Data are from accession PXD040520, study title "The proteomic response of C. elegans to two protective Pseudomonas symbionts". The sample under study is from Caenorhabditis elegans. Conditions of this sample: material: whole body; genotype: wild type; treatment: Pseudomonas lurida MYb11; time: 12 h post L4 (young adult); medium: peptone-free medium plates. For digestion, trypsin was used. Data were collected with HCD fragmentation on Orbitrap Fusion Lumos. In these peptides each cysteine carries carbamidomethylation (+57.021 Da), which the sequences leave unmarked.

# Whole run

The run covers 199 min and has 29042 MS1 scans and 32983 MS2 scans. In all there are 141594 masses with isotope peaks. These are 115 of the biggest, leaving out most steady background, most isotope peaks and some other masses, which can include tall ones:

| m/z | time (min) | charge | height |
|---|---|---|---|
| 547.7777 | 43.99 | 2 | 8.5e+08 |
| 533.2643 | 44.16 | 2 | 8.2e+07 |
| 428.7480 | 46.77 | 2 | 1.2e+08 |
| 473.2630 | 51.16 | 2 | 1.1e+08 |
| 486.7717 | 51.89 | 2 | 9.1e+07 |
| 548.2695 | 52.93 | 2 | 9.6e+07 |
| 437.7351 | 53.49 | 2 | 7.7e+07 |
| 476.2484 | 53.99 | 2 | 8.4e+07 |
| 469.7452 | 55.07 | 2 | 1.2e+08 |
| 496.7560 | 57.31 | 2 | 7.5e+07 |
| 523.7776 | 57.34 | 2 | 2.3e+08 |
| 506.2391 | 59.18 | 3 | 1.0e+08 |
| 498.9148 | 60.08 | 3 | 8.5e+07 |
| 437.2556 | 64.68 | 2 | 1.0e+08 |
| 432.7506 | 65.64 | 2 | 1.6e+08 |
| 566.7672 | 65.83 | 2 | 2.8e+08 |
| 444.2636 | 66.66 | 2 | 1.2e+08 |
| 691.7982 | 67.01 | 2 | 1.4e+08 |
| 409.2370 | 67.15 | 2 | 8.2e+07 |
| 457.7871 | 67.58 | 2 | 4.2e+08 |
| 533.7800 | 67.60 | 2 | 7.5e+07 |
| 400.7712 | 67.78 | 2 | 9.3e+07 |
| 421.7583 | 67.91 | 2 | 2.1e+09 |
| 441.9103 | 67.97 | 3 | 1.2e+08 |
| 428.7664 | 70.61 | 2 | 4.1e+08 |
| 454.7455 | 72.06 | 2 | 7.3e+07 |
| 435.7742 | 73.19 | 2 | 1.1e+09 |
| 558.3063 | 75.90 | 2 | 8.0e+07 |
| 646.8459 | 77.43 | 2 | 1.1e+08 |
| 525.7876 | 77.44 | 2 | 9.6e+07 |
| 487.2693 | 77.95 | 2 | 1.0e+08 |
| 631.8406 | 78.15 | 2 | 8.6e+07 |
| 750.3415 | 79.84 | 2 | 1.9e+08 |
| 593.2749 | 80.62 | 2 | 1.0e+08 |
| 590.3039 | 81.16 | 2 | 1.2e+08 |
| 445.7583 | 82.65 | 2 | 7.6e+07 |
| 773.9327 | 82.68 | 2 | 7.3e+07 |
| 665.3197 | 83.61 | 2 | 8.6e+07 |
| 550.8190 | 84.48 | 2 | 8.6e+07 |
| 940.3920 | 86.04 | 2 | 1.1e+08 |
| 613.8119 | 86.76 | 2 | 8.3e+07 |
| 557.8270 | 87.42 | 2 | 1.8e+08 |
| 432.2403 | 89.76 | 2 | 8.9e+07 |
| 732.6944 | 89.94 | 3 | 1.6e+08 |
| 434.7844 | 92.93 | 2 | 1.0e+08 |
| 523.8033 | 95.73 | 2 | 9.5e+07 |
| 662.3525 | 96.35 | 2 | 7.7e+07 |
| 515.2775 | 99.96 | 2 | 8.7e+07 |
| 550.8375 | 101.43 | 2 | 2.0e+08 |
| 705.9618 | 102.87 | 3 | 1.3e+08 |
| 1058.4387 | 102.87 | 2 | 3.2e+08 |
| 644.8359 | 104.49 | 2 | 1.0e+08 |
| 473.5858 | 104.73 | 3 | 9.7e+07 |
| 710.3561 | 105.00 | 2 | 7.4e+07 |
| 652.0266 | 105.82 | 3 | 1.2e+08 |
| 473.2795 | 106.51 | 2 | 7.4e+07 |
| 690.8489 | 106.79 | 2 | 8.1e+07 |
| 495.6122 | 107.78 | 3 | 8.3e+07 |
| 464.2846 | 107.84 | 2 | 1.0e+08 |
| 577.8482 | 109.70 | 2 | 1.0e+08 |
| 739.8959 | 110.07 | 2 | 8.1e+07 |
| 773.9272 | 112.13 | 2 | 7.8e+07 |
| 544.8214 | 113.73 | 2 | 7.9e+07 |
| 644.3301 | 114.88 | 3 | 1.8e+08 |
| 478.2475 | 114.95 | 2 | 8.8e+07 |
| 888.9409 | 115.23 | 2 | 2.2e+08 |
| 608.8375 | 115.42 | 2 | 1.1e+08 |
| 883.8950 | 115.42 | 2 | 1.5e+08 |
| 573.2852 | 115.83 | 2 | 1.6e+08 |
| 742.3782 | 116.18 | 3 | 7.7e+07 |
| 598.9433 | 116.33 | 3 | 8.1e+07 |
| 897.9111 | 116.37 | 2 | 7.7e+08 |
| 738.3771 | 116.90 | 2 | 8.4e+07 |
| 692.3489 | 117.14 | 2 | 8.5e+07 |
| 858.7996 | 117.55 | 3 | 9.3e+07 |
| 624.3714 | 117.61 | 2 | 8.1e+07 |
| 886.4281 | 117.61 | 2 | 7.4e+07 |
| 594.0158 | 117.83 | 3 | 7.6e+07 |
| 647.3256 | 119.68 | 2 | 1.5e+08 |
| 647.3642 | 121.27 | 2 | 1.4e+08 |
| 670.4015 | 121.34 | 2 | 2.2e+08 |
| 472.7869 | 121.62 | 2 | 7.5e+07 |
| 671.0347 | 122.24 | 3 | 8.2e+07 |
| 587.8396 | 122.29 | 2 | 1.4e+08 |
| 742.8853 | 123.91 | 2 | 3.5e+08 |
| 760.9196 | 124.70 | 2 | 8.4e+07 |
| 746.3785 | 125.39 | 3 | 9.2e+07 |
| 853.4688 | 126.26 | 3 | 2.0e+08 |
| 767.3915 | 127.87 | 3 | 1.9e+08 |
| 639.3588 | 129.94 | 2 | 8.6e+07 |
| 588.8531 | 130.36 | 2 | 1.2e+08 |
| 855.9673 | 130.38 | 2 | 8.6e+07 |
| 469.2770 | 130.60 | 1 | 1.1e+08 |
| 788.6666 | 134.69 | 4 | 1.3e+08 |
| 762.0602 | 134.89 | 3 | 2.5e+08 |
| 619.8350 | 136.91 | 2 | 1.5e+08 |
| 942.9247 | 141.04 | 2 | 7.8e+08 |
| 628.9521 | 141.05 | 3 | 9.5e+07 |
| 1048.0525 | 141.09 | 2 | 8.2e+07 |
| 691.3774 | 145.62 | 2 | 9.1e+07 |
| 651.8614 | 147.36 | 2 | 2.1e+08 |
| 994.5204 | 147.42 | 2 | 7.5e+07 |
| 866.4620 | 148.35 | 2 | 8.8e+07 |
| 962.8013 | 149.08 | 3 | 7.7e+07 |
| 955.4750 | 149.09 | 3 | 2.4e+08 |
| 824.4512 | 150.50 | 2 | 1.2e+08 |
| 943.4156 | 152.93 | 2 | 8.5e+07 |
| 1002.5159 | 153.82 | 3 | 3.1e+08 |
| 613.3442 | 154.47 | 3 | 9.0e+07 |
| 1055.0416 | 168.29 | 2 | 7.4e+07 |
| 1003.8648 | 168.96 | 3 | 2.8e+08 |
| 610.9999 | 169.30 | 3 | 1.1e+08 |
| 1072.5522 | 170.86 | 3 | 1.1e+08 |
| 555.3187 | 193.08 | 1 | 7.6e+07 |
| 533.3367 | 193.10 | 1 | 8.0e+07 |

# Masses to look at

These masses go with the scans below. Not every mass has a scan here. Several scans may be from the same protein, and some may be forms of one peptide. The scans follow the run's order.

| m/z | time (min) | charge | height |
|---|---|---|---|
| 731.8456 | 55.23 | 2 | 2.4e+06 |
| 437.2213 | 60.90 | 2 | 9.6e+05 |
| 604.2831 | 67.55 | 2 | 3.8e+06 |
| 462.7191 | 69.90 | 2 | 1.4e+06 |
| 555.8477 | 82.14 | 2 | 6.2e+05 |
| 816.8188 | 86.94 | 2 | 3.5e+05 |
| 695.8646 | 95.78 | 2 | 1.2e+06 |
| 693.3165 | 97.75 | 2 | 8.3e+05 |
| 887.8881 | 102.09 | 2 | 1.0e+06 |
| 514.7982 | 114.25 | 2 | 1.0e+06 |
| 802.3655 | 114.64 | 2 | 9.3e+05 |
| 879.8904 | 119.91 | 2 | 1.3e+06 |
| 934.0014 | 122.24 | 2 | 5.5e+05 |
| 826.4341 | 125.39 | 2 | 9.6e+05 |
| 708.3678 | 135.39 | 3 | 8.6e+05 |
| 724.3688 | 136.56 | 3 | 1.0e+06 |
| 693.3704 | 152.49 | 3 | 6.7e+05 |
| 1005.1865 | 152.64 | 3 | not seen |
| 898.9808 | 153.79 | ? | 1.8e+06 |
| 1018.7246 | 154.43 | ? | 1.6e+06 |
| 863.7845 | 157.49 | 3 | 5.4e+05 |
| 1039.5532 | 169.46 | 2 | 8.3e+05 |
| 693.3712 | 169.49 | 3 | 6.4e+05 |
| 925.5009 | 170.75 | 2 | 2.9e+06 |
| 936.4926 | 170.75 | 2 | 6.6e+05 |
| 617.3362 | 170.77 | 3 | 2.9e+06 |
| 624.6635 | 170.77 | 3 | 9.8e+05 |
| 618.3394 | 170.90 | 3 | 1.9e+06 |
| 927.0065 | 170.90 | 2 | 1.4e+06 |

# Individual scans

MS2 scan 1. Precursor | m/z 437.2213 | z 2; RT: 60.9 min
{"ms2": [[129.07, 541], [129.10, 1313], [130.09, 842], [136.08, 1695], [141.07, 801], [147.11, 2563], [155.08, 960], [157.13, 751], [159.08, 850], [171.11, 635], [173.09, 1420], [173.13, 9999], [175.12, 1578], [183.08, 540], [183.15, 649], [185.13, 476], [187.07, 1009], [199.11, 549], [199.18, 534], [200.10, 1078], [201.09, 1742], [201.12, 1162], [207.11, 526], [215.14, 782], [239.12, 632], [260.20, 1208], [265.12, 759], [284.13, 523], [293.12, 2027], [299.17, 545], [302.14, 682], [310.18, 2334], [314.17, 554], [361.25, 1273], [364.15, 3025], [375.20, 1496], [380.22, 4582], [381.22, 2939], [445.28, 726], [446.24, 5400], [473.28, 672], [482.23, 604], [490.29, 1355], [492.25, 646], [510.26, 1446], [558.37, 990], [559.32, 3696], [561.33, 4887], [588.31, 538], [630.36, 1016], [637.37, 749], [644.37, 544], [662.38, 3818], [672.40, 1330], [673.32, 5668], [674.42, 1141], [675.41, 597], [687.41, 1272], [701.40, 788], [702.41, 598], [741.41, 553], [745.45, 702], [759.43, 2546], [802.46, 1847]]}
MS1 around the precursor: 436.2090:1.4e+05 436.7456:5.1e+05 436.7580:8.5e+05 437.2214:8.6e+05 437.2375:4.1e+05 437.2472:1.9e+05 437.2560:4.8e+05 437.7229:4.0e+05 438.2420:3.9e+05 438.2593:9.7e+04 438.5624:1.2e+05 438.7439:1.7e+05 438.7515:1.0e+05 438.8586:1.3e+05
Peaks accounted for: y1 +K = 147.11, y2 +Y = 310.18, y3 +A = 381.22, y4 +E = 510.26, y5 +Y = 673.32, b2 +SL = 201.12, y1-18 = 129.10, y1-17 = 130.09, y4-18 = 492.25, a2 = 173.13, int(YEA) = 364.15, imm(Y) = 136.08
Proposed sequence: SLYEAYK
Assignment confidence: almost certain
From: a variant or close relative of Probable ATP-citrate synthase (acly-1, P53585)
Further peaks fit a co-eluting peptide: EALLAAER (2+, m/z 436.75): y1 = 175.12, b2 = 201.09, b3 = 314.17, y3 = 375.20, y4 = 446.24, y5 = 559.32

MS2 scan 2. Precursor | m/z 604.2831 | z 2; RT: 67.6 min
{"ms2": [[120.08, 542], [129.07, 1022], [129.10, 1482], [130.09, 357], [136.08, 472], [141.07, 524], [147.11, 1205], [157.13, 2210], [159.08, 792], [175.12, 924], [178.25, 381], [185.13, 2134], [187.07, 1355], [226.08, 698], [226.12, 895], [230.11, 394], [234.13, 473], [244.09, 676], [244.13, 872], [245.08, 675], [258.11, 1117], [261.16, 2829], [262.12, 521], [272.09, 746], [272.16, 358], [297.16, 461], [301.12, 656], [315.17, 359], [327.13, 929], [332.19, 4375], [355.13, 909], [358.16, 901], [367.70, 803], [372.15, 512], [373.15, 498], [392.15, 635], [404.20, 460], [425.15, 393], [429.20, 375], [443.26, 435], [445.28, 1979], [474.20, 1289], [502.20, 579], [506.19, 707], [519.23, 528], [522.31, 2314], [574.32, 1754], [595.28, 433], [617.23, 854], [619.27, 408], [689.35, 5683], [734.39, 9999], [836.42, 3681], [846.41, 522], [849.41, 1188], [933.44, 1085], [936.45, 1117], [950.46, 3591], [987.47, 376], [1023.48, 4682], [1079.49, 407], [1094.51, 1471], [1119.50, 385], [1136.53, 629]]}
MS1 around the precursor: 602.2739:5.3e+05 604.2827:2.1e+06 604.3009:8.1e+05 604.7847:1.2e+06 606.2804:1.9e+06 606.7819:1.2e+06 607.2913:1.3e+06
Peaks accounted for: y1 +K = 147.11, y2 +N = 261.16, y3 +A = 332.19, y4 +I = 445.28, y5 +E = 574.32, y6 +D = 689.35, y7 +F = 836.42, y8 +N = 950.46, y10 +GE = 1136.53, b2 +AG = 129.07, b3 +E = 258.11, b4 +N = 372.15, b5 +F = 519.23, y1-18 = 129.10, y1-17 = 130.09, y2-17 = 244.13, y3-17 = 315.17, y8-17 = 933.44, y10-17 = 1119.50, b4-17 = 355.13, b5-17 = 502.20, b6-17 = 617.23, a3 = 230.11, precursor-18^2+ = 595.28, int(GE-28) = 159.08, int(GE) = 187.07, int(EN-18) = 226.08, int(NF-28) = 234.13, int(EN) = 244.09, int(DE) = 245.08, int(NF) = 262.12, int(GEN) = 301.12, int(DEI) = 358.16, int(FDE) = 392.15, int(DEIA) = 429.20, int(ENFD) = 506.19, imm(F) = 120.08
Proposed sequence: AGENFDEIANK
Assignment confidence: almost certain
From: Probable ATP-citrate synthase (acly-1, P53585)
Further peaks fit a co-eluting peptide: LASSDPDYAIR (2+, m/z 604.30): y1 = 175.12, b2 = 185.13, b3 = 272.16, y4 = 522.31, y6 = 734.39, y7 = 849.41, y8 = 936.45, y9 = 1023.48, y10 = 1094.51

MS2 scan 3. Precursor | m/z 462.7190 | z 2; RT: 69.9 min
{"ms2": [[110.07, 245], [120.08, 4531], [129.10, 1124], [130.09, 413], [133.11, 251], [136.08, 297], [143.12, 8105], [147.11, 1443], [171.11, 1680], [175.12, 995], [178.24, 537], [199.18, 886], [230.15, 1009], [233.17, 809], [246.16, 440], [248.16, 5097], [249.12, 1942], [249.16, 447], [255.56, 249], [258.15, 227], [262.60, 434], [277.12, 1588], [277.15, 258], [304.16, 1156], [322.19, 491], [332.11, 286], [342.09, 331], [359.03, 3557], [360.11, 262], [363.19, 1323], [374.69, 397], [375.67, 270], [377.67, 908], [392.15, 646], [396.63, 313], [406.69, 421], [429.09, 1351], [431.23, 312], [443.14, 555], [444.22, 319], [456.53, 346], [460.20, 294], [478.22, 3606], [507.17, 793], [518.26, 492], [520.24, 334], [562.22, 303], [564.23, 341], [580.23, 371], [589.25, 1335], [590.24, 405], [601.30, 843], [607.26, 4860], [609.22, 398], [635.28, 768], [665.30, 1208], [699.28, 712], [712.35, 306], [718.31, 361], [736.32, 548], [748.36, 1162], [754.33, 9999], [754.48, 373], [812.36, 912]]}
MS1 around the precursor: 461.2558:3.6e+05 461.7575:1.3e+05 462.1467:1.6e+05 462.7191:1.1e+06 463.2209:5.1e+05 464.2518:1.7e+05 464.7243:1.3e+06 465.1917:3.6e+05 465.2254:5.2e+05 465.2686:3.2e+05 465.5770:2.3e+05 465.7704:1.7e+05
Peaks accounted for: y1 +K = 147.11, y2 +T = 248.16, y3 +D = 363.19, y4 +D = 478.22, y5 +E = 607.26, y6 +F = 754.33, y6^2+ = 377.67, b2 +GL = 171.11, y1-18 = 129.10, y1-17 = 130.09, y2-18 = 230.15, y4-18 = 460.20, y5-18 = 589.25, y5-17 = 590.24, y6-18 = 736.32, a2 = 143.12, int(FE-28) = 249.12, int(FE) = 277.12, int(DDT) = 332.11, int(EDD-18) = 342.09, int(EDD) = 360.11, int(FED) = 392.15, int(FEDD) = 507.17, imm(F) = 120.08
Proposed sequence: GLFEDDTK
Assignment confidence: almost certain
From: Probable ATP-citrate synthase (acly-1, P53585)

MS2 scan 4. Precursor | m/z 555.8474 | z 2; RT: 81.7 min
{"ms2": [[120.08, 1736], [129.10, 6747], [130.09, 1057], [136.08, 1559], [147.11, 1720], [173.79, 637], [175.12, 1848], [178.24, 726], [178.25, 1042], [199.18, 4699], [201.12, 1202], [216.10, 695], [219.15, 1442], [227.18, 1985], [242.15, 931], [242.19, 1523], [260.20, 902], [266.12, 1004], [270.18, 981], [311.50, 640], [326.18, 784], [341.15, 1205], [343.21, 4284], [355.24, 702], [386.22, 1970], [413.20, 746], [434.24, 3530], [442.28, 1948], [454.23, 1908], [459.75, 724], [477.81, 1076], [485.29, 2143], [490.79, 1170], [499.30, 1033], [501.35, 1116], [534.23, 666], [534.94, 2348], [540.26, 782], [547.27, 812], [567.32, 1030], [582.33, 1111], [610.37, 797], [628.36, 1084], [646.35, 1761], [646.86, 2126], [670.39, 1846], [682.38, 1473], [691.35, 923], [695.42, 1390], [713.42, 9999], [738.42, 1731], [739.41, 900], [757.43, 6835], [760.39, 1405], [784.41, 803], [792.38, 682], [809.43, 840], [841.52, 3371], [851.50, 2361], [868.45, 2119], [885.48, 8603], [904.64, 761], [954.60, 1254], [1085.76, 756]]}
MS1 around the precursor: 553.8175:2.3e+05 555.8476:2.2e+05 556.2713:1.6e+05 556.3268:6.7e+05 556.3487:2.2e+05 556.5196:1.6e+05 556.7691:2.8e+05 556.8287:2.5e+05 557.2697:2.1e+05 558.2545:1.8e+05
Peaks accounted for: y1 +K = 147.11, y2 +I = 260.20, y4 +QL = 501.35, y6 +PD = 713.42, y7 +K = 841.52, y8 +I = 954.60, y8^2+ = 477.81, b3 +GVI = 270.18, b6 +KPD = 610.37, b7 +Q = 738.42, b8 +L = 851.50, y1-17 = 130.09, y6-18 = 695.42, a2 = 129.10, a3 = 242.19, int(PDQ) = 341.15, int(PDQL) = 454.23, int(PDQLI) = 567.32
Proposed sequence: GVIKPDQLIK
Assignment confidence: almost certain
From: Probable ATP-citrate synthase (acly-1, P53585)
Further peaks fit a co-eluting peptide: IIQSDLVPAR (2+, m/z 556.33): y1 = 175.12, b2 = 227.18, y3 = 343.21, b3 = 355.24, y4 = 442.28, y6 = 670.39, y7 = 757.43, y8 = 885.48

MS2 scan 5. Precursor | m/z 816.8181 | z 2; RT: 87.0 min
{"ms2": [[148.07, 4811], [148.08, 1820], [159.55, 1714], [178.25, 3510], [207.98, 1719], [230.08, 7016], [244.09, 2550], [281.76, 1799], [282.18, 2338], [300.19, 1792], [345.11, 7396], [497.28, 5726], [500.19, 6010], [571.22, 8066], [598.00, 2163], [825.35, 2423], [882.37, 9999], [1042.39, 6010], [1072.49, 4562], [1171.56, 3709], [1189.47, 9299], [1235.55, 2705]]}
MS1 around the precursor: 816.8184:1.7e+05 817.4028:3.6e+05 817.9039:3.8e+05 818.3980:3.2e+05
Peaks accounted for: y6 = 825.35, y7 +G = 882.37, y8 +C = 1042.39, y9 +F = 1189.47, b2 +ND = 230.08, b3 +D = 345.11
Proposed sequence: NDDVFCGPCYEEK
Assignment confidence: almost certain
From: Protein espinas (lim-9, A0A0K3AQM0)

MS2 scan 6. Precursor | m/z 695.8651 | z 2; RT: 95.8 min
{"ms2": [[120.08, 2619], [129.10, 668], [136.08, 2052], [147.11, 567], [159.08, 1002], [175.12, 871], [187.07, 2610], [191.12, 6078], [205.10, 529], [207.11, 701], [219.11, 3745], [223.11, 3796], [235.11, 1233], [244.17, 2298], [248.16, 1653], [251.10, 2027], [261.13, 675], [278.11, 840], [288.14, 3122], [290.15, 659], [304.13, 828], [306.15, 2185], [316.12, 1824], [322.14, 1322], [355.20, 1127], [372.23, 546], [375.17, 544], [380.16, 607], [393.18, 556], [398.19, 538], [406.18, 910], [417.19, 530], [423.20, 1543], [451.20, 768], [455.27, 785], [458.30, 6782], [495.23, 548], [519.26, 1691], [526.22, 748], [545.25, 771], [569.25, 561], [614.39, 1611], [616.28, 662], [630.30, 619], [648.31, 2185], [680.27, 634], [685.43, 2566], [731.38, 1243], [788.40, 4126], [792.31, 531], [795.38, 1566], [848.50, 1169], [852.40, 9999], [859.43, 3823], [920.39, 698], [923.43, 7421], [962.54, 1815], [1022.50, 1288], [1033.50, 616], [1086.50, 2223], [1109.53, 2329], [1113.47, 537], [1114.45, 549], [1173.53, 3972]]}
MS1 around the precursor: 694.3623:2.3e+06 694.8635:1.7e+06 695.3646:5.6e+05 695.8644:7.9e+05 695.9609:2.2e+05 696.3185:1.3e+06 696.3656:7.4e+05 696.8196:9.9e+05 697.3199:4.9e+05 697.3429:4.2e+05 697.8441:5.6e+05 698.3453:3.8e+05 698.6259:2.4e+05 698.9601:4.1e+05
Peaks accounted for: y1 +K = 147.11, y2 +T = 248.16, y4 +PI = 458.30, y6 +GV = 614.39, y7 +A = 685.43, y8 +Y = 848.50, y9 +N = 962.54, b2 +GE = 187.07, b3 +E = 316.12, y1-18 = 129.10, b5-17 = 526.22, a2 = 159.08, int(NYAG) = 406.18, imm(Y) = 136.08
Proposed sequence: GEELNYAGVPITK
Assignment confidence: almost certain
From: Probable ATP-citrate synthase (acly-1, P53585)
Further peaks fit a co-eluting peptide: AFSYAGFEM(+15.99)QPK (2+, m/z 696.32): b2 = 219.11, y2 = 244.17, b3 = 306.15, y3 = 372.23, y4 = 519.26, y5 = 648.31, y6 = 795.38, y7 = 852.40, y8 = 923.43, y9 = 1086.50, y10 = 1173.53

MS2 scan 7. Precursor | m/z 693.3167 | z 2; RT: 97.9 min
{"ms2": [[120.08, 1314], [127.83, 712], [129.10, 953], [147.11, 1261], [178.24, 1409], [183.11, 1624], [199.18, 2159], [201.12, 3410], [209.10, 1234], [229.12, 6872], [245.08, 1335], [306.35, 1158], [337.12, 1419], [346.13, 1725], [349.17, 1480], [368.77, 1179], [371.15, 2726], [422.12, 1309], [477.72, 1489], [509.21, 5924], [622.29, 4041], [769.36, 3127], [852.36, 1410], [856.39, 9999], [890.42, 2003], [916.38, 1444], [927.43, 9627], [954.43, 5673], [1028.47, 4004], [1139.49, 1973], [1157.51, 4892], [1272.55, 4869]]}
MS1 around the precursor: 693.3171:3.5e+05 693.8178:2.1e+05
Peaks accounted for: y1 +K = 147.11, y3 +SD = 349.17, y4 +C = 509.21, y5 +L = 622.29, y6 +F = 769.36, y7 +S = 856.39, y8 +A = 927.43, y9 +T = 1028.47, y10 +E = 1157.51, y11 +D = 1272.55, b2 +LD = 229.12, y1-18 = 129.10, y10-18 = 1139.49, a2 = 201.12, int(DE) = 245.08, int(DET) = 346.13, imm(F) = 120.08
Proposed sequence: LDETASFLCSDK
Assignment confidence: almost certain
From: a variant or close relative of Probable ATP-citrate synthase (acly-1, P53585)

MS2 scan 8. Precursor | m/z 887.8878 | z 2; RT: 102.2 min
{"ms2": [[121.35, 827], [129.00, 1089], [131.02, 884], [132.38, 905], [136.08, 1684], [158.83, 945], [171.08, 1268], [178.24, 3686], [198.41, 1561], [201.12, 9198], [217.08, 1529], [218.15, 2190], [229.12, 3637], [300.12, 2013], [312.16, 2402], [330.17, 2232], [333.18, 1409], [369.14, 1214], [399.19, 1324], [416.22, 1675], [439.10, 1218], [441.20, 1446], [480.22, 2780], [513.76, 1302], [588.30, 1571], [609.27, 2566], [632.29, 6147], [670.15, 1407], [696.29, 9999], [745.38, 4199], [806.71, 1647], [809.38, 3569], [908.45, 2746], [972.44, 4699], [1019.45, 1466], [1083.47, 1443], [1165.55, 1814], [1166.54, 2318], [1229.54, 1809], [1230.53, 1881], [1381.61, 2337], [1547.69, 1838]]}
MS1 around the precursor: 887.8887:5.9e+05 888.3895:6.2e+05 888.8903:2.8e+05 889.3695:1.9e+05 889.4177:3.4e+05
Peaks accounted for: y2 +AK = 218.15, y3 +D = 333.18, y4 +M(+15.99) = 480.22, y6 +SE = 696.29, y7 +I = 809.38, y8 +Y = 972.44, y10 +EQ = 1229.54, b2 +DL = 229.12, b3 +T = 330.17, b10 = 1166.54, y6-64 = 632.29, y7-64 = 745.38, y9-17 = 1083.47, b3-18 = 312.16, b4-18 = 399.19, a2 = 201.12, int(SE) = 217.08, imm(Y) = 136.08
Proposed sequence: DLTSEEQYISEM(+15.99)DAK
Assignment confidence: almost certain
From: Probable ATP-citrate synthase (acly-1, P53585)

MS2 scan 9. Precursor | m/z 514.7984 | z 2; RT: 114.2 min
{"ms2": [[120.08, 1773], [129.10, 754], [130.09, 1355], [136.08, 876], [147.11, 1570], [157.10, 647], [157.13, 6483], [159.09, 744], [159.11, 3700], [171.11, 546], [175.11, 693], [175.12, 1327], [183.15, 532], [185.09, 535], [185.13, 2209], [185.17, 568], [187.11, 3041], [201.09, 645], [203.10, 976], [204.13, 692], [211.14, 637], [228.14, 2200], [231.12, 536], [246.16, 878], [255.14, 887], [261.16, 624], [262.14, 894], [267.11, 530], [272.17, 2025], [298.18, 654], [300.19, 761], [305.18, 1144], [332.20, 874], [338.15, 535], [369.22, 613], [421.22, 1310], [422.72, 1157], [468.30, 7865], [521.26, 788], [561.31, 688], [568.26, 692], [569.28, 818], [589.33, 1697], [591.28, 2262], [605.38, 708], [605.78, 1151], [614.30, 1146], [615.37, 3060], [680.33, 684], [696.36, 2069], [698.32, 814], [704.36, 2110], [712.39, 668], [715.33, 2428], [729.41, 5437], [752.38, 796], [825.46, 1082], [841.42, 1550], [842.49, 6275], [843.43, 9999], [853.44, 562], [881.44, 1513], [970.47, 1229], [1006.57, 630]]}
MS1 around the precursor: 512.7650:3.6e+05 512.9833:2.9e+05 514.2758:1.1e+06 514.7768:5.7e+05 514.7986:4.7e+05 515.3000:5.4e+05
Peaks accounted for: y1 +R = 175.12, y2 +P = 272.17, y4 +PV = 468.30, y5 +F = 615.37, y6 +N = 729.41, y7 +L = 842.49, b2 +SV = 187.11, b3 +L = 300.19, b5 +NF = 561.31, y2-17 = 255.14, a2 = 159.11, imm(F) = 120.08
Proposed sequence: SVLNFPVPR
Assignment confidence: almost certain
From: Transmembrane protein 104 homolog (C03A3.2, Q17598)

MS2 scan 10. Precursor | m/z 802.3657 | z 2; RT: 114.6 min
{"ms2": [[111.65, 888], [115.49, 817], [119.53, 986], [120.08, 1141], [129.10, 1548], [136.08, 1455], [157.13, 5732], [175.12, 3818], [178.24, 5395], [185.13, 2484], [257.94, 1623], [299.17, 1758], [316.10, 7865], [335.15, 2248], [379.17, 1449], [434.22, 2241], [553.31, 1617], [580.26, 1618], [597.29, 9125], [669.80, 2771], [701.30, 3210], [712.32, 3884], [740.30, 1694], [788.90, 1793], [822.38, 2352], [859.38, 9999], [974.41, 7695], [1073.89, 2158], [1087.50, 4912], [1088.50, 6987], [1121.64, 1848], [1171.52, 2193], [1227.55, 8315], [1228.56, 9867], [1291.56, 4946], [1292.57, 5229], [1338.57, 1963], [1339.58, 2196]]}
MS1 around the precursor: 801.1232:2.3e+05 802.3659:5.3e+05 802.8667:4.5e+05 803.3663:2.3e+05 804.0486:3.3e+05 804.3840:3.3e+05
Peaks accounted for: y1 +R = 175.12, y2 +C = 335.15, y3 +V = 434.22, y4 +Y = 597.29, y5 +D = 712.32, y6 +F = 859.38, y7 +D = 974.41, y8 +L = 1087.50, y10 +GM(+15.99) = 1291.56, b2 +AI = 185.13, y4-17 = 580.26, y10-64 = 1227.55, y11-18^2+ = 701.30, a2 = 157.13, int(IQG) = 299.17, imm(F) = 120.08, imm(Y) = 136.08, y10-64 13C = 1228.56, y10 13C = 1292.57
Proposed sequence: AIQGM(+15.99)LDFDYVCR
Assignment confidence: almost certain
From: Probable ATP-citrate synthase (acly-1, P53585)

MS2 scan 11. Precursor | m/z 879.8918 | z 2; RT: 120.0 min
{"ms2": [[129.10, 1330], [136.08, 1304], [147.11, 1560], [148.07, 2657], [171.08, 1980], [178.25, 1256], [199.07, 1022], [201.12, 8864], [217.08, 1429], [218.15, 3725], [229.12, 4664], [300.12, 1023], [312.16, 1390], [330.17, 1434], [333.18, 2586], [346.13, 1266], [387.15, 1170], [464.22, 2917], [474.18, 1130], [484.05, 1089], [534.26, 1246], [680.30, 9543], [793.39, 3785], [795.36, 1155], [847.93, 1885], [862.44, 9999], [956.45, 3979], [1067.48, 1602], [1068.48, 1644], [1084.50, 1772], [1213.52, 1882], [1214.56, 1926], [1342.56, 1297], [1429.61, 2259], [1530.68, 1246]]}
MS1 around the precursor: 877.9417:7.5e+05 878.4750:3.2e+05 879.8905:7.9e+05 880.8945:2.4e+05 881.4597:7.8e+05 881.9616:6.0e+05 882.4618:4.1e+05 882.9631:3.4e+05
Relative to scan 8, this peptide measures about 15.99 Da lighter. The peaks in common include scan 8's b2, b3, y2 and y3. Moved by the same mass: scan 8's y4 to 464.22, y6 to 680.30, y7 to 793.39, y8 to 956.45.
Peaks accounted for: y1 +K = 147.11, y2 +A = 218.15, y3 +D = 333.18, y4 +M = 464.22, y6 +SE = 680.30, y7 +I = 793.39, y8 +Y = 956.45, y9 +Q = 1084.50, y12 +SEE = 1429.61, y13 +T = 1530.68, b2 +DL = 229.12, b3 +T = 330.17, y1-18 = 129.10, y9-17 = 1067.48, b3-18 = 312.16, a2 = 201.12, int(SE-18) = 199.07, int(SE) = 217.08, int(SEE) = 346.13, int(EQYI) = 534.26, imm(Y) = 136.08, y9-17 13C = 1068.48
Proposed sequence: DLTSEEQYISEMDAK
Assignment confidence: almost certain
From: Probable ATP-citrate synthase (acly-1, P53585)

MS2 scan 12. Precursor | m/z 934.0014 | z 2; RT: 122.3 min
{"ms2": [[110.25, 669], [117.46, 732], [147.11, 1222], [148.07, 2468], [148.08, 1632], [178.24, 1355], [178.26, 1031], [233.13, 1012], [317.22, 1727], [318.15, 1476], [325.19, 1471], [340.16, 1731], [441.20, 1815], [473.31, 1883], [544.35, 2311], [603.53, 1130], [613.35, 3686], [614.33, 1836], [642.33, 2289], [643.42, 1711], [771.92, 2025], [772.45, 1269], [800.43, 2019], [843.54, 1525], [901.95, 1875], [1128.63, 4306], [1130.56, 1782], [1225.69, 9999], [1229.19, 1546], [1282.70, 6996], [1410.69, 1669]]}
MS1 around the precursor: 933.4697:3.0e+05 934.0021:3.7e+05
Peaks accounted for: y1 +K = 147.11, y3 +GI = 317.22, y5 +GV = 473.31, y6 +A = 544.35, y7 +V = 643.42, y9 +TV = 843.54, y12 +P(+15.99)GD = 1128.63, y13 +P = 1225.69, y13^2+ = 613.35, y14 +G = 1282.70, y16^2+ +PY = 771.92, y17^2+ +G = 800.43, b4 = 325.19, b7 +PYG = 642.33, int(GPY) = 318.15
Proposed sequence: GPLGPYGPP(+15.99)GDTVVAGVGIK
Assignment confidence: more likely than not
From: Nematode cuticle collagen N-terminal domain-containing protein (dpy-8, Q18345), if the peptide is right

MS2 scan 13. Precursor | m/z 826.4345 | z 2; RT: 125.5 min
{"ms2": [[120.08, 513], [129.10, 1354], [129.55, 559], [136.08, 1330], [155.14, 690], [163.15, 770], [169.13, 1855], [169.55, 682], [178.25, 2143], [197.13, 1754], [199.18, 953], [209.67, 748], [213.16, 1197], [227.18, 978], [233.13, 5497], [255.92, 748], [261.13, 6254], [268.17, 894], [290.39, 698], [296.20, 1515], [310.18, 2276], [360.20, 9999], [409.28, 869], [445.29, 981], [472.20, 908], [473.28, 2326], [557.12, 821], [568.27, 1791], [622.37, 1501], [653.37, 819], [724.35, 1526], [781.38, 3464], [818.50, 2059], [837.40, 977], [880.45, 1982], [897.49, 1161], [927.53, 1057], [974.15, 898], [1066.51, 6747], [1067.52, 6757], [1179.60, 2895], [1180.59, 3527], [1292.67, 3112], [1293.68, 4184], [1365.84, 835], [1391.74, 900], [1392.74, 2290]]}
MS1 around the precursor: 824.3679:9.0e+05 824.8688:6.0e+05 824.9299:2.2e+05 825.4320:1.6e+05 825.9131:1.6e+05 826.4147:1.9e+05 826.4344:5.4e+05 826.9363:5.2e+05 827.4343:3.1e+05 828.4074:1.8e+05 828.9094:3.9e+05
Peaks accounted for: y2 +YK = 310.18, y4 +EE = 568.27, y6 +GV = 724.35, y7 +G = 781.38, y8 +V = 880.45, y10 +GE = 1066.51, y11 +L = 1179.60, y12 +L = 1292.67, y13 +V = 1391.74, b2 +M(+15.99)I = 261.13, b3 +V = 360.20, b4 +L = 473.28, y1-18 = 129.10, b2-64 = 197.13, b3-64 = 296.20, b4-64 = 409.28, a2 = 233.13, a4 = 445.29, int(LL-28) = 199.18, int(IV) = 213.16, int(LL) = 227.18, imm(Y) = 136.08, y10 13C = 1067.52, y11 13C = 1180.59, y12 13C = 1293.68
Proposed sequence: M(+15.99)IVLLGEVGGVEEYK
Assignment confidence: almost certain
From: Probable ATP-citrate synthase (acly-1, P53585)

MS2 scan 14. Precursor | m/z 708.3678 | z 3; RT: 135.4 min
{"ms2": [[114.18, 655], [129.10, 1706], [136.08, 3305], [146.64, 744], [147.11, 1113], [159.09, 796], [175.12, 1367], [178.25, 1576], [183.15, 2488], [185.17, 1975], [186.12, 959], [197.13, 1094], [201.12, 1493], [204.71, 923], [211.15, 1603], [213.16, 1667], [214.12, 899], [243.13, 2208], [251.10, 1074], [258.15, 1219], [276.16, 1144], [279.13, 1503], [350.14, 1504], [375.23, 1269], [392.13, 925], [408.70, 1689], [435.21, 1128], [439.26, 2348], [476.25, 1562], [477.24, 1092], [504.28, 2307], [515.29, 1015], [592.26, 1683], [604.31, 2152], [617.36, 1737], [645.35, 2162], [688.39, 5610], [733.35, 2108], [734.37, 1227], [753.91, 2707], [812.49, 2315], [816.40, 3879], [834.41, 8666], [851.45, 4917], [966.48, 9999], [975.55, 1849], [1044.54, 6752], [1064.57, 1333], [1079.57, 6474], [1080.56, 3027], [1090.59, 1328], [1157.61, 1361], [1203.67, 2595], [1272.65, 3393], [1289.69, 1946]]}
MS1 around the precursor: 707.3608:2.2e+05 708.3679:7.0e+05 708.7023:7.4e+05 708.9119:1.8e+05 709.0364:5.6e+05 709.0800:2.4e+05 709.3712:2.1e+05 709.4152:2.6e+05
Peaks accounted for: y1 +K = 147.11, y2 +E = 276.16, y3 +V = 375.23, y5 +LE = 617.36, y6 +A = 688.39, y7 +Y = 851.45, y8 +D = 966.48, y9 +L = 1079.57, y11 +PL = 1289.69, y11^2+ = 645.35, b2 +KE = 258.15, b4 +FA = 476.25, b5 +Q = 604.31, b6 +E = 733.35, b7 +T = 834.41, b9 +PL = 1044.54, b10 +L = 1157.61, b11 +D = 1272.65, y1-18 = 129.10, b7-18 = 816.40, b7-18^2+ = 408.70, int(PL-28) = 183.15, int(PL) = 211.15, int(LE) = 243.13, int(DYA) = 350.14, int(PLLD) = 439.26, int(YALE) = 477.24, imm(Y) = 136.08
Proposed sequence: KEFAQETPLLDYALEVEK
Assignment confidence: almost certain
From: a variant or close relative of Probable ATP-citrate synthase (acly-1, P53585)

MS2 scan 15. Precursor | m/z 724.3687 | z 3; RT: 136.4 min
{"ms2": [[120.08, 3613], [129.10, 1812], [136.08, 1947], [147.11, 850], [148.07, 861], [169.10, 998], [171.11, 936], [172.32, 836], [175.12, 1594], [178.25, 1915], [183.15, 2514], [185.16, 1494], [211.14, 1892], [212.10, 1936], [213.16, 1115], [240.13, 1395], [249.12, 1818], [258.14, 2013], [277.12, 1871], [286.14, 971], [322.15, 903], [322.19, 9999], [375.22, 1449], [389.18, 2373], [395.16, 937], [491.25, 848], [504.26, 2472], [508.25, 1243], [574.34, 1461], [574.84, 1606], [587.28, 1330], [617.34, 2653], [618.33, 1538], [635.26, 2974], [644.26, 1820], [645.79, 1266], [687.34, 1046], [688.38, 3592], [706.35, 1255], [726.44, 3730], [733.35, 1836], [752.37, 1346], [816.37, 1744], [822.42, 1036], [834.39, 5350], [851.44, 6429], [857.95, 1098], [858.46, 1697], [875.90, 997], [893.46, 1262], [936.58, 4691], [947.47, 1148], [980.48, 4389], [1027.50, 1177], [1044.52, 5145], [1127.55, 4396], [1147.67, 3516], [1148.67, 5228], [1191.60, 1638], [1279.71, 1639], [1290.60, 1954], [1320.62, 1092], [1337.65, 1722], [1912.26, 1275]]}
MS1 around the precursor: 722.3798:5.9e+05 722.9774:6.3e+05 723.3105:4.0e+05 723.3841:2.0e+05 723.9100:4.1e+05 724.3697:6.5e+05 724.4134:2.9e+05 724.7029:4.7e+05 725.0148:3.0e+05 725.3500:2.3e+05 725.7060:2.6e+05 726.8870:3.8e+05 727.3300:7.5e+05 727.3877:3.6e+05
Peaks accounted for: y1 +K = 147.11, y3 +VE = 375.22, y4 +E = 504.26, y5 +L = 617.34, y6 +A = 688.38, y7 +Y = 851.44, y8 +E = 980.48, y9 +F = 1127.55, b2 +KE = 258.14, b6 = 733.35, b7 +T = 834.39, b9 +PL = 1044.52, b10 +F = 1191.60, b11 +E = 1320.62, y1-18 = 129.10, b2-18 = 240.13, b5-17 = 587.28, b7-18 = 816.37, b9-17 = 1027.50, imm(F) = 120.08, imm(Y) = 136.08
Proposed sequence: KEFAQETPLFEYALEVEK
Assignment confidence: almost certain
From: Probable ATP-citrate synthase (acly-1, P53585)

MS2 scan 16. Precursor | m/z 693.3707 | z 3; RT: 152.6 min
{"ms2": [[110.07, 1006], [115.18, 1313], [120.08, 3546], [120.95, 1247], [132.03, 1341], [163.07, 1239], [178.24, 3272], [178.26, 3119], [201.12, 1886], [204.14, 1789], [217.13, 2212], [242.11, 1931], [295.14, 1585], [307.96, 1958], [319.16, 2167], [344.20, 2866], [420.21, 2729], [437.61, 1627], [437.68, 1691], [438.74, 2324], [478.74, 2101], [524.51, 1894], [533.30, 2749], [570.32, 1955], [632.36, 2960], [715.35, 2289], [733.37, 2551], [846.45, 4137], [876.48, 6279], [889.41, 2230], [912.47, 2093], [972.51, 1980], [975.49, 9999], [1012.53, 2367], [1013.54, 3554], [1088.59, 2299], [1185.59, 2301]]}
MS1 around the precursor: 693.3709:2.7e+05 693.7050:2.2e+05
Peaks accounted for: y2 +GK = 204.14, y3 +N(+0.98) = 319.16, y4 +T = 420.21, y5 +L = 533.30, y6 +V = 632.36, y8 +PF = 876.48, y8^2+ = 438.74, b6 = 733.37, b7 +L = 846.45, b8 +E = 975.49, b9 +I = 1088.59, y9-18 = 972.51, b6-18 = 715.35, b10-17 = 1185.59, int(PFV) = 344.20, imm(H) = 110.07, imm(F) = 120.08
Proposed sequence: ALHFTYLEINPFVLTN(+0.98)GK
Assignment confidence: almost certain
From: a variant or close relative of Probable ATP-citrate synthase (acly-1, P53585)

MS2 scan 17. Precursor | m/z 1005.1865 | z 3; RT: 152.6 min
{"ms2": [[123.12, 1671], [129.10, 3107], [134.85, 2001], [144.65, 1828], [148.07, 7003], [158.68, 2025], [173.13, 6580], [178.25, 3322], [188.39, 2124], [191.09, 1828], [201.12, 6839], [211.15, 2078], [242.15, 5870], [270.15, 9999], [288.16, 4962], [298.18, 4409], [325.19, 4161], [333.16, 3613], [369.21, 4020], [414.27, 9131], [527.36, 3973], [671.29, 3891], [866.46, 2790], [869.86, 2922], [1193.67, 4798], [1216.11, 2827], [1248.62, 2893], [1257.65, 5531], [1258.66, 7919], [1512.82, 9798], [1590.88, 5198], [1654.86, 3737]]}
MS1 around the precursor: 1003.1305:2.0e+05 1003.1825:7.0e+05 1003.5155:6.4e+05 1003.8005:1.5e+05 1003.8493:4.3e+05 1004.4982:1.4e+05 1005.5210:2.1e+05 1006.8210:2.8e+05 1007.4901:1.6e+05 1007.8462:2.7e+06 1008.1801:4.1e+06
Peaks accounted for: y4 = 414.27, y5 +L = 527.36, y14 = 1512.82, b2 +TV = 201.12, b3 +S = 288.16, y1-18 = 129.10, b3-18 = 270.15, b4-18 = 369.21, a2 = 173.13, int(PVQ) = 325.19, int(PSDEEL) = 671.29
Proposed sequence: TVSVPVQLNENAM(+15.99)TPSDEELTTLLGPLK with an M+1 precursor
Assignment confidence: about even
From: Probable ATP-citrate synthase (acly-1, P53585), if the peptide is right

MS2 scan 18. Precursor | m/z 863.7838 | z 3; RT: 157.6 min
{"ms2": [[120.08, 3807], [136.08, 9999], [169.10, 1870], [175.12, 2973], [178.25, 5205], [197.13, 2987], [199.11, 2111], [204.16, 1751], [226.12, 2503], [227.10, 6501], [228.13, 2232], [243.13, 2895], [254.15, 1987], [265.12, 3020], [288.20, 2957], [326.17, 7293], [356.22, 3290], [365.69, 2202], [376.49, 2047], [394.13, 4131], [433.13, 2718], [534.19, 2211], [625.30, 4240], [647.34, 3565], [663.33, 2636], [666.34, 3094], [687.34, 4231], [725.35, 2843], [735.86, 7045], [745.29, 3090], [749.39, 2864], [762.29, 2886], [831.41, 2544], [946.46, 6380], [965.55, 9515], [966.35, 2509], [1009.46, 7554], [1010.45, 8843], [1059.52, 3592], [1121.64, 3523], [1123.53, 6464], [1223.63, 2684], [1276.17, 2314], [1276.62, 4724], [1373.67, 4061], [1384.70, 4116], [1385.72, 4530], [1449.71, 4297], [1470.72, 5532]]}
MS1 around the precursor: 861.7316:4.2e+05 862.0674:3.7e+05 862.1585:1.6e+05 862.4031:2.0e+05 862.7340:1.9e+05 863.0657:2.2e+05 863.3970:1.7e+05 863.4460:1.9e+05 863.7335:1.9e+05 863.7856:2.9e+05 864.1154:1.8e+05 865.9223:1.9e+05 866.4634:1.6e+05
Peaks accounted for: y1 +R = 175.12, y5 = 666.34, y8 +PMD = 1009.46, y11 +PAV = 1276.62, y12 +P = 1373.67, y12^2+ = 687.34, y13 +P = 1470.72, y13^2+ = 735.86, b2 +LE = 243.13, b3 +I = 356.22, int(VPQ(+0.98)) = 326.17, imm(Y) = 136.08
Proposed sequence: LEIIVPQ(+0.98)PEVPPPAVPMDYAWAR
Assignment confidence: highly likely
From: a variant or close relative of Probable ATP-citrate synthase (acly-1, P53585)

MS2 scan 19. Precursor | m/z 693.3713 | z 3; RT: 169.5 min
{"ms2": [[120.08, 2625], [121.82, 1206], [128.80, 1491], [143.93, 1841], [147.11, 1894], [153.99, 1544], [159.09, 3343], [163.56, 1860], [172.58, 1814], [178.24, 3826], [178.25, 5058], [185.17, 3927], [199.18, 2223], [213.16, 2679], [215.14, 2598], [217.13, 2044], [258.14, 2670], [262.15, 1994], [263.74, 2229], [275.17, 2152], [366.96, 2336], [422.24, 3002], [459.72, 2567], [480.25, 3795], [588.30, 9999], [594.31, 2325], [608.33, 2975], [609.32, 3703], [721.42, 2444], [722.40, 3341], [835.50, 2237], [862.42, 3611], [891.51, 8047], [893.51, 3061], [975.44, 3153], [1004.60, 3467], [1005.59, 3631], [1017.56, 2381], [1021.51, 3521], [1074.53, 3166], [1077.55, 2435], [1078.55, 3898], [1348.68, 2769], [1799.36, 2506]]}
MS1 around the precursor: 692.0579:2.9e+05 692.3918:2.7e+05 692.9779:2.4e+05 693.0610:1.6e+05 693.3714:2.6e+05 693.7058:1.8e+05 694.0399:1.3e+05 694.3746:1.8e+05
Peaks accounted for: y1 +K = 147.11, y2 +Q = 275.17, y3 +F = 422.24, y4 +W = 608.33, y7 +GLL = 891.51, y8 +L = 1004.60, b2 +VL = 213.16, b10 = 975.44, b11 +V = 1074.53, y2-17 = 258.14, a2 = 185.17, imm(F) = 120.08, imm(W) = 159.09, y8 13C = 1005.59
Proposed sequence: VLESDM(+15.99)GIGGVLGLLWFQK
Assignment confidence: highly likely
From: Probable ATP-citrate synthase (acly-1, P53585)

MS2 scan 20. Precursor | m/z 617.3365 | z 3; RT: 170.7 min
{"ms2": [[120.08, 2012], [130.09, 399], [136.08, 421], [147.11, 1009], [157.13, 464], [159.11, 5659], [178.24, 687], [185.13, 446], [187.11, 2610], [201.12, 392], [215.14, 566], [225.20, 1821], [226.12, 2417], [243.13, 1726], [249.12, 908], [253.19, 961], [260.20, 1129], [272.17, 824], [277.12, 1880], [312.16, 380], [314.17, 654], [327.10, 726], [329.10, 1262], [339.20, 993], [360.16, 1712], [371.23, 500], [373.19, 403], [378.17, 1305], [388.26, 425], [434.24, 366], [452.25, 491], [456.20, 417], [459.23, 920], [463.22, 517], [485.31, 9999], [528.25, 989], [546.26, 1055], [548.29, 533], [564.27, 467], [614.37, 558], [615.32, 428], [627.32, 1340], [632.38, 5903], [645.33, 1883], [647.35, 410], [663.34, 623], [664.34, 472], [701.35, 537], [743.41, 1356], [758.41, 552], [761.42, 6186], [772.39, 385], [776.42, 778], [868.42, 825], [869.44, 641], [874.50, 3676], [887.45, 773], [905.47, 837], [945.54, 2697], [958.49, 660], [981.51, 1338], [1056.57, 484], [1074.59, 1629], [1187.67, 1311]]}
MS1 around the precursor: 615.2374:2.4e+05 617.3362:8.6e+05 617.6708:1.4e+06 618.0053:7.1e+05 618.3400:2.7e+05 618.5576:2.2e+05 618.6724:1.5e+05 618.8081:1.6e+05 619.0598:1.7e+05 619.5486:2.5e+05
Peaks accounted for: y1 +K = 147.11, y2 +I = 260.20, y3 +Q = 388.26, y4 +P = 485.31, y5 +F = 632.38, y6 +E = 761.42, y7 +L = 874.50, y8 +A = 945.54, y9 +E = 1074.59, y10 +L = 1187.67, b2 +SV = 187.11, b4 +FE = 463.22, b5 +T = 564.27, b7 +VL = 776.42, b8 +E = 905.47, y1-17 = 130.09, y3-17 = 371.23, y6-18 = 743.41, y9-18 = 1056.57, b5-18 = 546.26, b6-18 = 645.33, b7-18 = 758.41, b8-18 = 887.45, b9-18 = 958.49, a2 = 159.11, int(AL-28) = 157.13, int(AL) = 185.13, int(TV) = 201.12, int(LE-28) = 215.14, int(PQ) = 226.12, int(LE) = 243.13, int(FE-28) = 249.12, int(FE) = 277.12, int(LEA) = 314.17, int(PQI) = 339.20, int(FET-18) = 360.16, int(FPQ) = 373.19, int(FET) = 378.17, imm(F) = 120.08
Proposed sequence: SVFETVLEALEFPQIK
Assignment confidence: almost certain
From: Probable ATP-citrate synthase (acly-1, P53585)

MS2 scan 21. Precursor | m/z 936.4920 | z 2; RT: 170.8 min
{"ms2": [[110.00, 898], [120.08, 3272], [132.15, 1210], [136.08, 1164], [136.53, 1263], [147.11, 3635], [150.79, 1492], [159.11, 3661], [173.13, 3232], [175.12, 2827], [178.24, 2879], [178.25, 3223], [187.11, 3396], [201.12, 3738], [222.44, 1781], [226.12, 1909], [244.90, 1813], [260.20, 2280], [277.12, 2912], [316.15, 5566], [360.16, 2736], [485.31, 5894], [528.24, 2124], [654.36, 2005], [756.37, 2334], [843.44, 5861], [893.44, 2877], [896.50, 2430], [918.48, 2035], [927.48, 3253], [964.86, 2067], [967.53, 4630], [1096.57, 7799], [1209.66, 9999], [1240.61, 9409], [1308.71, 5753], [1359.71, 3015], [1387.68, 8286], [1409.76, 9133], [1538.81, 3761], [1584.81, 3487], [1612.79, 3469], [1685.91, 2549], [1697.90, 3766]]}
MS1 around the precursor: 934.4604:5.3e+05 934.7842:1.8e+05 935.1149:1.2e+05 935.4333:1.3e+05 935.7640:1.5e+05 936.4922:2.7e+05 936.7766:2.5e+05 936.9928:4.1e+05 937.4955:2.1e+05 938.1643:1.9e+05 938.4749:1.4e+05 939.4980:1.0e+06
Compared with scan 20, the neutral mass is about 21.98 Da heavier. The peaks in common include that scan's b2, y1, y2 and y4. Shifted by that mass: that scan's y7 to 896.50, y8 to 967.53, y9 to 1096.57, y10 to 1209.66.
Peaks accounted for: y1 +K = 147.11, y2 +I = 260.20, y4 +PQ = 485.31, y7 +LE(+21.98)F = 896.50, y8 +A = 967.53, y9 +E = 1096.57, y10 +L = 1209.66, y11 +V = 1308.71, y12 +T = 1409.76, y13 +E = 1538.81, y14 +F = 1685.91, y14^2+ = 843.44, b2 +SV = 187.11, b11 = 1240.61, b12 +F = 1387.68, b14 +PQ = 1612.79, a2 = 159.11, a14 = 1584.81, precursor-18^2+ = 927.48, int(TV-28) = 173.13, int(TV) = 201.12, int(PQ) = 226.12, int(FE) = 277.12, imm(F) = 120.08
Proposed sequence: SVFETVLEALEFPQIK plus a sodium ion in place of a proton (+21.982 Da), site not determined
Assignment confidence: highly likely
From: Probable ATP-citrate synthase (acly-1, P53585)

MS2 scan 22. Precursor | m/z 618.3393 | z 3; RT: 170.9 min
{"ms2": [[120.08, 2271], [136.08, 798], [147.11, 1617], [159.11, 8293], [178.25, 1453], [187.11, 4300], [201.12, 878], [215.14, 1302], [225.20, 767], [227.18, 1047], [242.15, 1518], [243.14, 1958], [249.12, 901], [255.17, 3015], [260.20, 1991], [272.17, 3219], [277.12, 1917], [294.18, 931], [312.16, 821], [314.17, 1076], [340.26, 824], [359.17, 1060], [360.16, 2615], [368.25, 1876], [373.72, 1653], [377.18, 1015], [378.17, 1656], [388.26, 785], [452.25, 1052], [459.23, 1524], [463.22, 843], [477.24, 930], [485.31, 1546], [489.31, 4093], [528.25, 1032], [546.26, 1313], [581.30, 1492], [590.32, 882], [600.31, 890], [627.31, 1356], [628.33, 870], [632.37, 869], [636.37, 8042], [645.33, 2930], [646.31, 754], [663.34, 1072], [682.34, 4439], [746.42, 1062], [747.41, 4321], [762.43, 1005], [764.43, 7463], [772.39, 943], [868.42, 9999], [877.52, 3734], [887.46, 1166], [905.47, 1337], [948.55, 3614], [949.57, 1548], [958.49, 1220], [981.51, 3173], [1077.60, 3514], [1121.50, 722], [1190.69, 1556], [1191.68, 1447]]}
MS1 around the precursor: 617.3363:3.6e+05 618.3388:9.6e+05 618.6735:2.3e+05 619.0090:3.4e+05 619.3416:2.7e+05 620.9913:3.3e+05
Peaks accounted for: y1 +K = 147.11, y2 +I = 260.20, y3 +Q = 388.26, y4 +T = 489.31, y5 +F = 636.37, y6 +Q = 764.43, y7 +L = 877.52, y8 +A = 948.55, y9 +E = 1077.60, y10 +L = 1190.69, b2 +SV = 187.11, b4 +FE = 463.22, b6 +TV = 663.34, b8 +LE = 905.47, y6-18 = 746.42, y6-17 = 747.41, y6-18^2+ = 373.72, b5-18 = 546.26, b6-18 = 645.33, b9-18 = 958.49, a2 = 159.11, int(TV) = 201.12, int(LE-28) = 215.14, int(LQ) = 242.15, int(LE) = 243.14, int(FT) = 249.12, int(FE) = 277.12, int(LEA) = 314.17, int(QFT-18) = 359.17, int(FET-18) = 360.16, int(QFT) = 377.18, int(FET) = 378.17, int(VFET) = 477.24, imm(F) = 120.08
Proposed sequence: SVFETVLEALQFTQIK
Assignment confidence: almost certain
From: a variant or close relative of Probable ATP-citrate synthase (acly-1, P53585)

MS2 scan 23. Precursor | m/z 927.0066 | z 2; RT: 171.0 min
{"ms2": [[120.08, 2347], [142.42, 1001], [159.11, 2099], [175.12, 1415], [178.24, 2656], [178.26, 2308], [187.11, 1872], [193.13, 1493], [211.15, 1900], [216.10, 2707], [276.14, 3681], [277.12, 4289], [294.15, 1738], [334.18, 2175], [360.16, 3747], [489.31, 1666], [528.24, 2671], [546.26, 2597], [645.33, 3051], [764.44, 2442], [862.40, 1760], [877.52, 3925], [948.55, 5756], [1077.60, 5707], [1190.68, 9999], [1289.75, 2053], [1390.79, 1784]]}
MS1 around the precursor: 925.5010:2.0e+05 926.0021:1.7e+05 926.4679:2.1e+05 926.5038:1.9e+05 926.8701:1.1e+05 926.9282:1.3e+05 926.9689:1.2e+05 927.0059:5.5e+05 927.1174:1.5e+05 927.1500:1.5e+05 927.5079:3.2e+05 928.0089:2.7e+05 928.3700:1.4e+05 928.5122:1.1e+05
Same neutral mass as scan 22, in a different charge state and at about the same time. The peaks in common include scan 22's b2, y4, y6, y7, y8, y9 and y10.
Peaks accounted for: y4 = 489.31, y6 +QF = 764.44, y7 +L = 877.52, y8 +A = 948.55, y9 +E = 1077.60, y10 +L = 1190.68, y11 +V = 1289.75, y12 +T = 1390.79, b2 +SV = 187.11, b3 +F = 334.18, b5-18 = 546.26, b6-18 = 645.33, a2 = 159.11, int(QF) = 276.14, int(FE) = 277.12, imm(F) = 120.08
Proposed sequence: SVFETVLEALQFTQIK
Assignment confidence: almost certain
From: a variant or close relative of Probable ATP-citrate synthase (acly-1, P53585)

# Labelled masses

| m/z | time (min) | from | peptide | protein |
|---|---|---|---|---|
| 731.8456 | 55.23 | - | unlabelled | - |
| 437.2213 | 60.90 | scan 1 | SLYEAYK | a variant or close relative of acly-1 |
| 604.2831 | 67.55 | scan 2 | AGENFDEIANK | acly-1 |
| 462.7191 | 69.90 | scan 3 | GLFEDDTK | acly-1 |
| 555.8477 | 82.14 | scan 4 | GVIKPDQLIK | acly-1 |
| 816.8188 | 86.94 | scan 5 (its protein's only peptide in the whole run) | NDDVFCGPCYEEK | lim-9 (rests on one peptide) |
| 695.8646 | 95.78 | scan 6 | GEELNYAGVPITK | acly-1 |
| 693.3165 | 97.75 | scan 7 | LDETASFLCSDK | a variant or close relative of acly-1 |
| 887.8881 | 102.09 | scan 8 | DLTSEEQYISEM(+15.99)DAK | acly-1 |
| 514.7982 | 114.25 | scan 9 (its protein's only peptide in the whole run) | SVLNFPVPR | C03A3.2 (rests on one peptide) |
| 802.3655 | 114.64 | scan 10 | AIQGM(+15.99)LDFDYVCR | acly-1 |
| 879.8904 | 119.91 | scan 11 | DLTSEEQYISEMDAK | acly-1 |
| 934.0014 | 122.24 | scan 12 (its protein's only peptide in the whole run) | GPLGPYGPP(+15.99)GDTVVAGVGIK (uncertain) | dpy-8, if the peptide is right (rests on one peptide) |
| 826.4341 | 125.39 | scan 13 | M(+15.99)IVLLGEVGGVEEYK | acly-1 |
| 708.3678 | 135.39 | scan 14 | KEFAQETPLLDYALEVEK | a variant or close relative of acly-1 |
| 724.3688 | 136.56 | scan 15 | KEFAQETPLFEYALEVEK | acly-1 |
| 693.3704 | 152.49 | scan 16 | ALHFTYLEINPFVLTN(+0.98)GK | a variant or close relative of acly-1 |
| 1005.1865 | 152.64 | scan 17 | TVSVPVQLNENAM(+15.99)TPSDEELTTLLGPLK with an M+1 precursor (uncertain) | acly-1, if the peptide is right |
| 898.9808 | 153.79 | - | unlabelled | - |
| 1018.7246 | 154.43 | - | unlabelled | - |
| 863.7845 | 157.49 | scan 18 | LEIIVPQ(+0.98)PEVPPPAVPMDYAWAR | a variant or close relative of acly-1 |
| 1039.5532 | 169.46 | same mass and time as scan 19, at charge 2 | VLESDM(+15.99)GIGGVLGLLWFQK | acly-1 |
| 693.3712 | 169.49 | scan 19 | VLESDM(+15.99)GIGGVLGLLWFQK | acly-1 |
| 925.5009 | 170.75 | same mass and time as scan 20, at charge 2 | SVFETVLEALEFPQIK | acly-1 |
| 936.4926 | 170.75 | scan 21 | SVFETVLEALEFPQIK with a sodium ion in place of a proton (+21.982 Da) (unlocalised) | acly-1 |
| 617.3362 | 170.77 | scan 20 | SVFETVLEALEFPQIK | acly-1 |
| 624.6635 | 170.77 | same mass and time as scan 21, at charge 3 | SVFETVLEALEFPQIK and a sodium ion in place of a proton (+21.982 Da), position not fixed by the fragments | acly-1 |
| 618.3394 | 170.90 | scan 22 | SVFETVLEALQFTQIK | a variant or close relative of acly-1 |
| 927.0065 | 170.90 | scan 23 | SVFETVLEALQFTQIK | a variant or close relative of acly-1 |

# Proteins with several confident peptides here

- Scans 1, 2, 3, 4, 6, 7, 8, 10, 11, 13, 14, 15, 16, 18, 19, 20, 21, 22 and 23: 16 peptides of Probable ATP-citrate synthase (acly-1, P53585) or of its close relatives. Scan 17 may belong here too.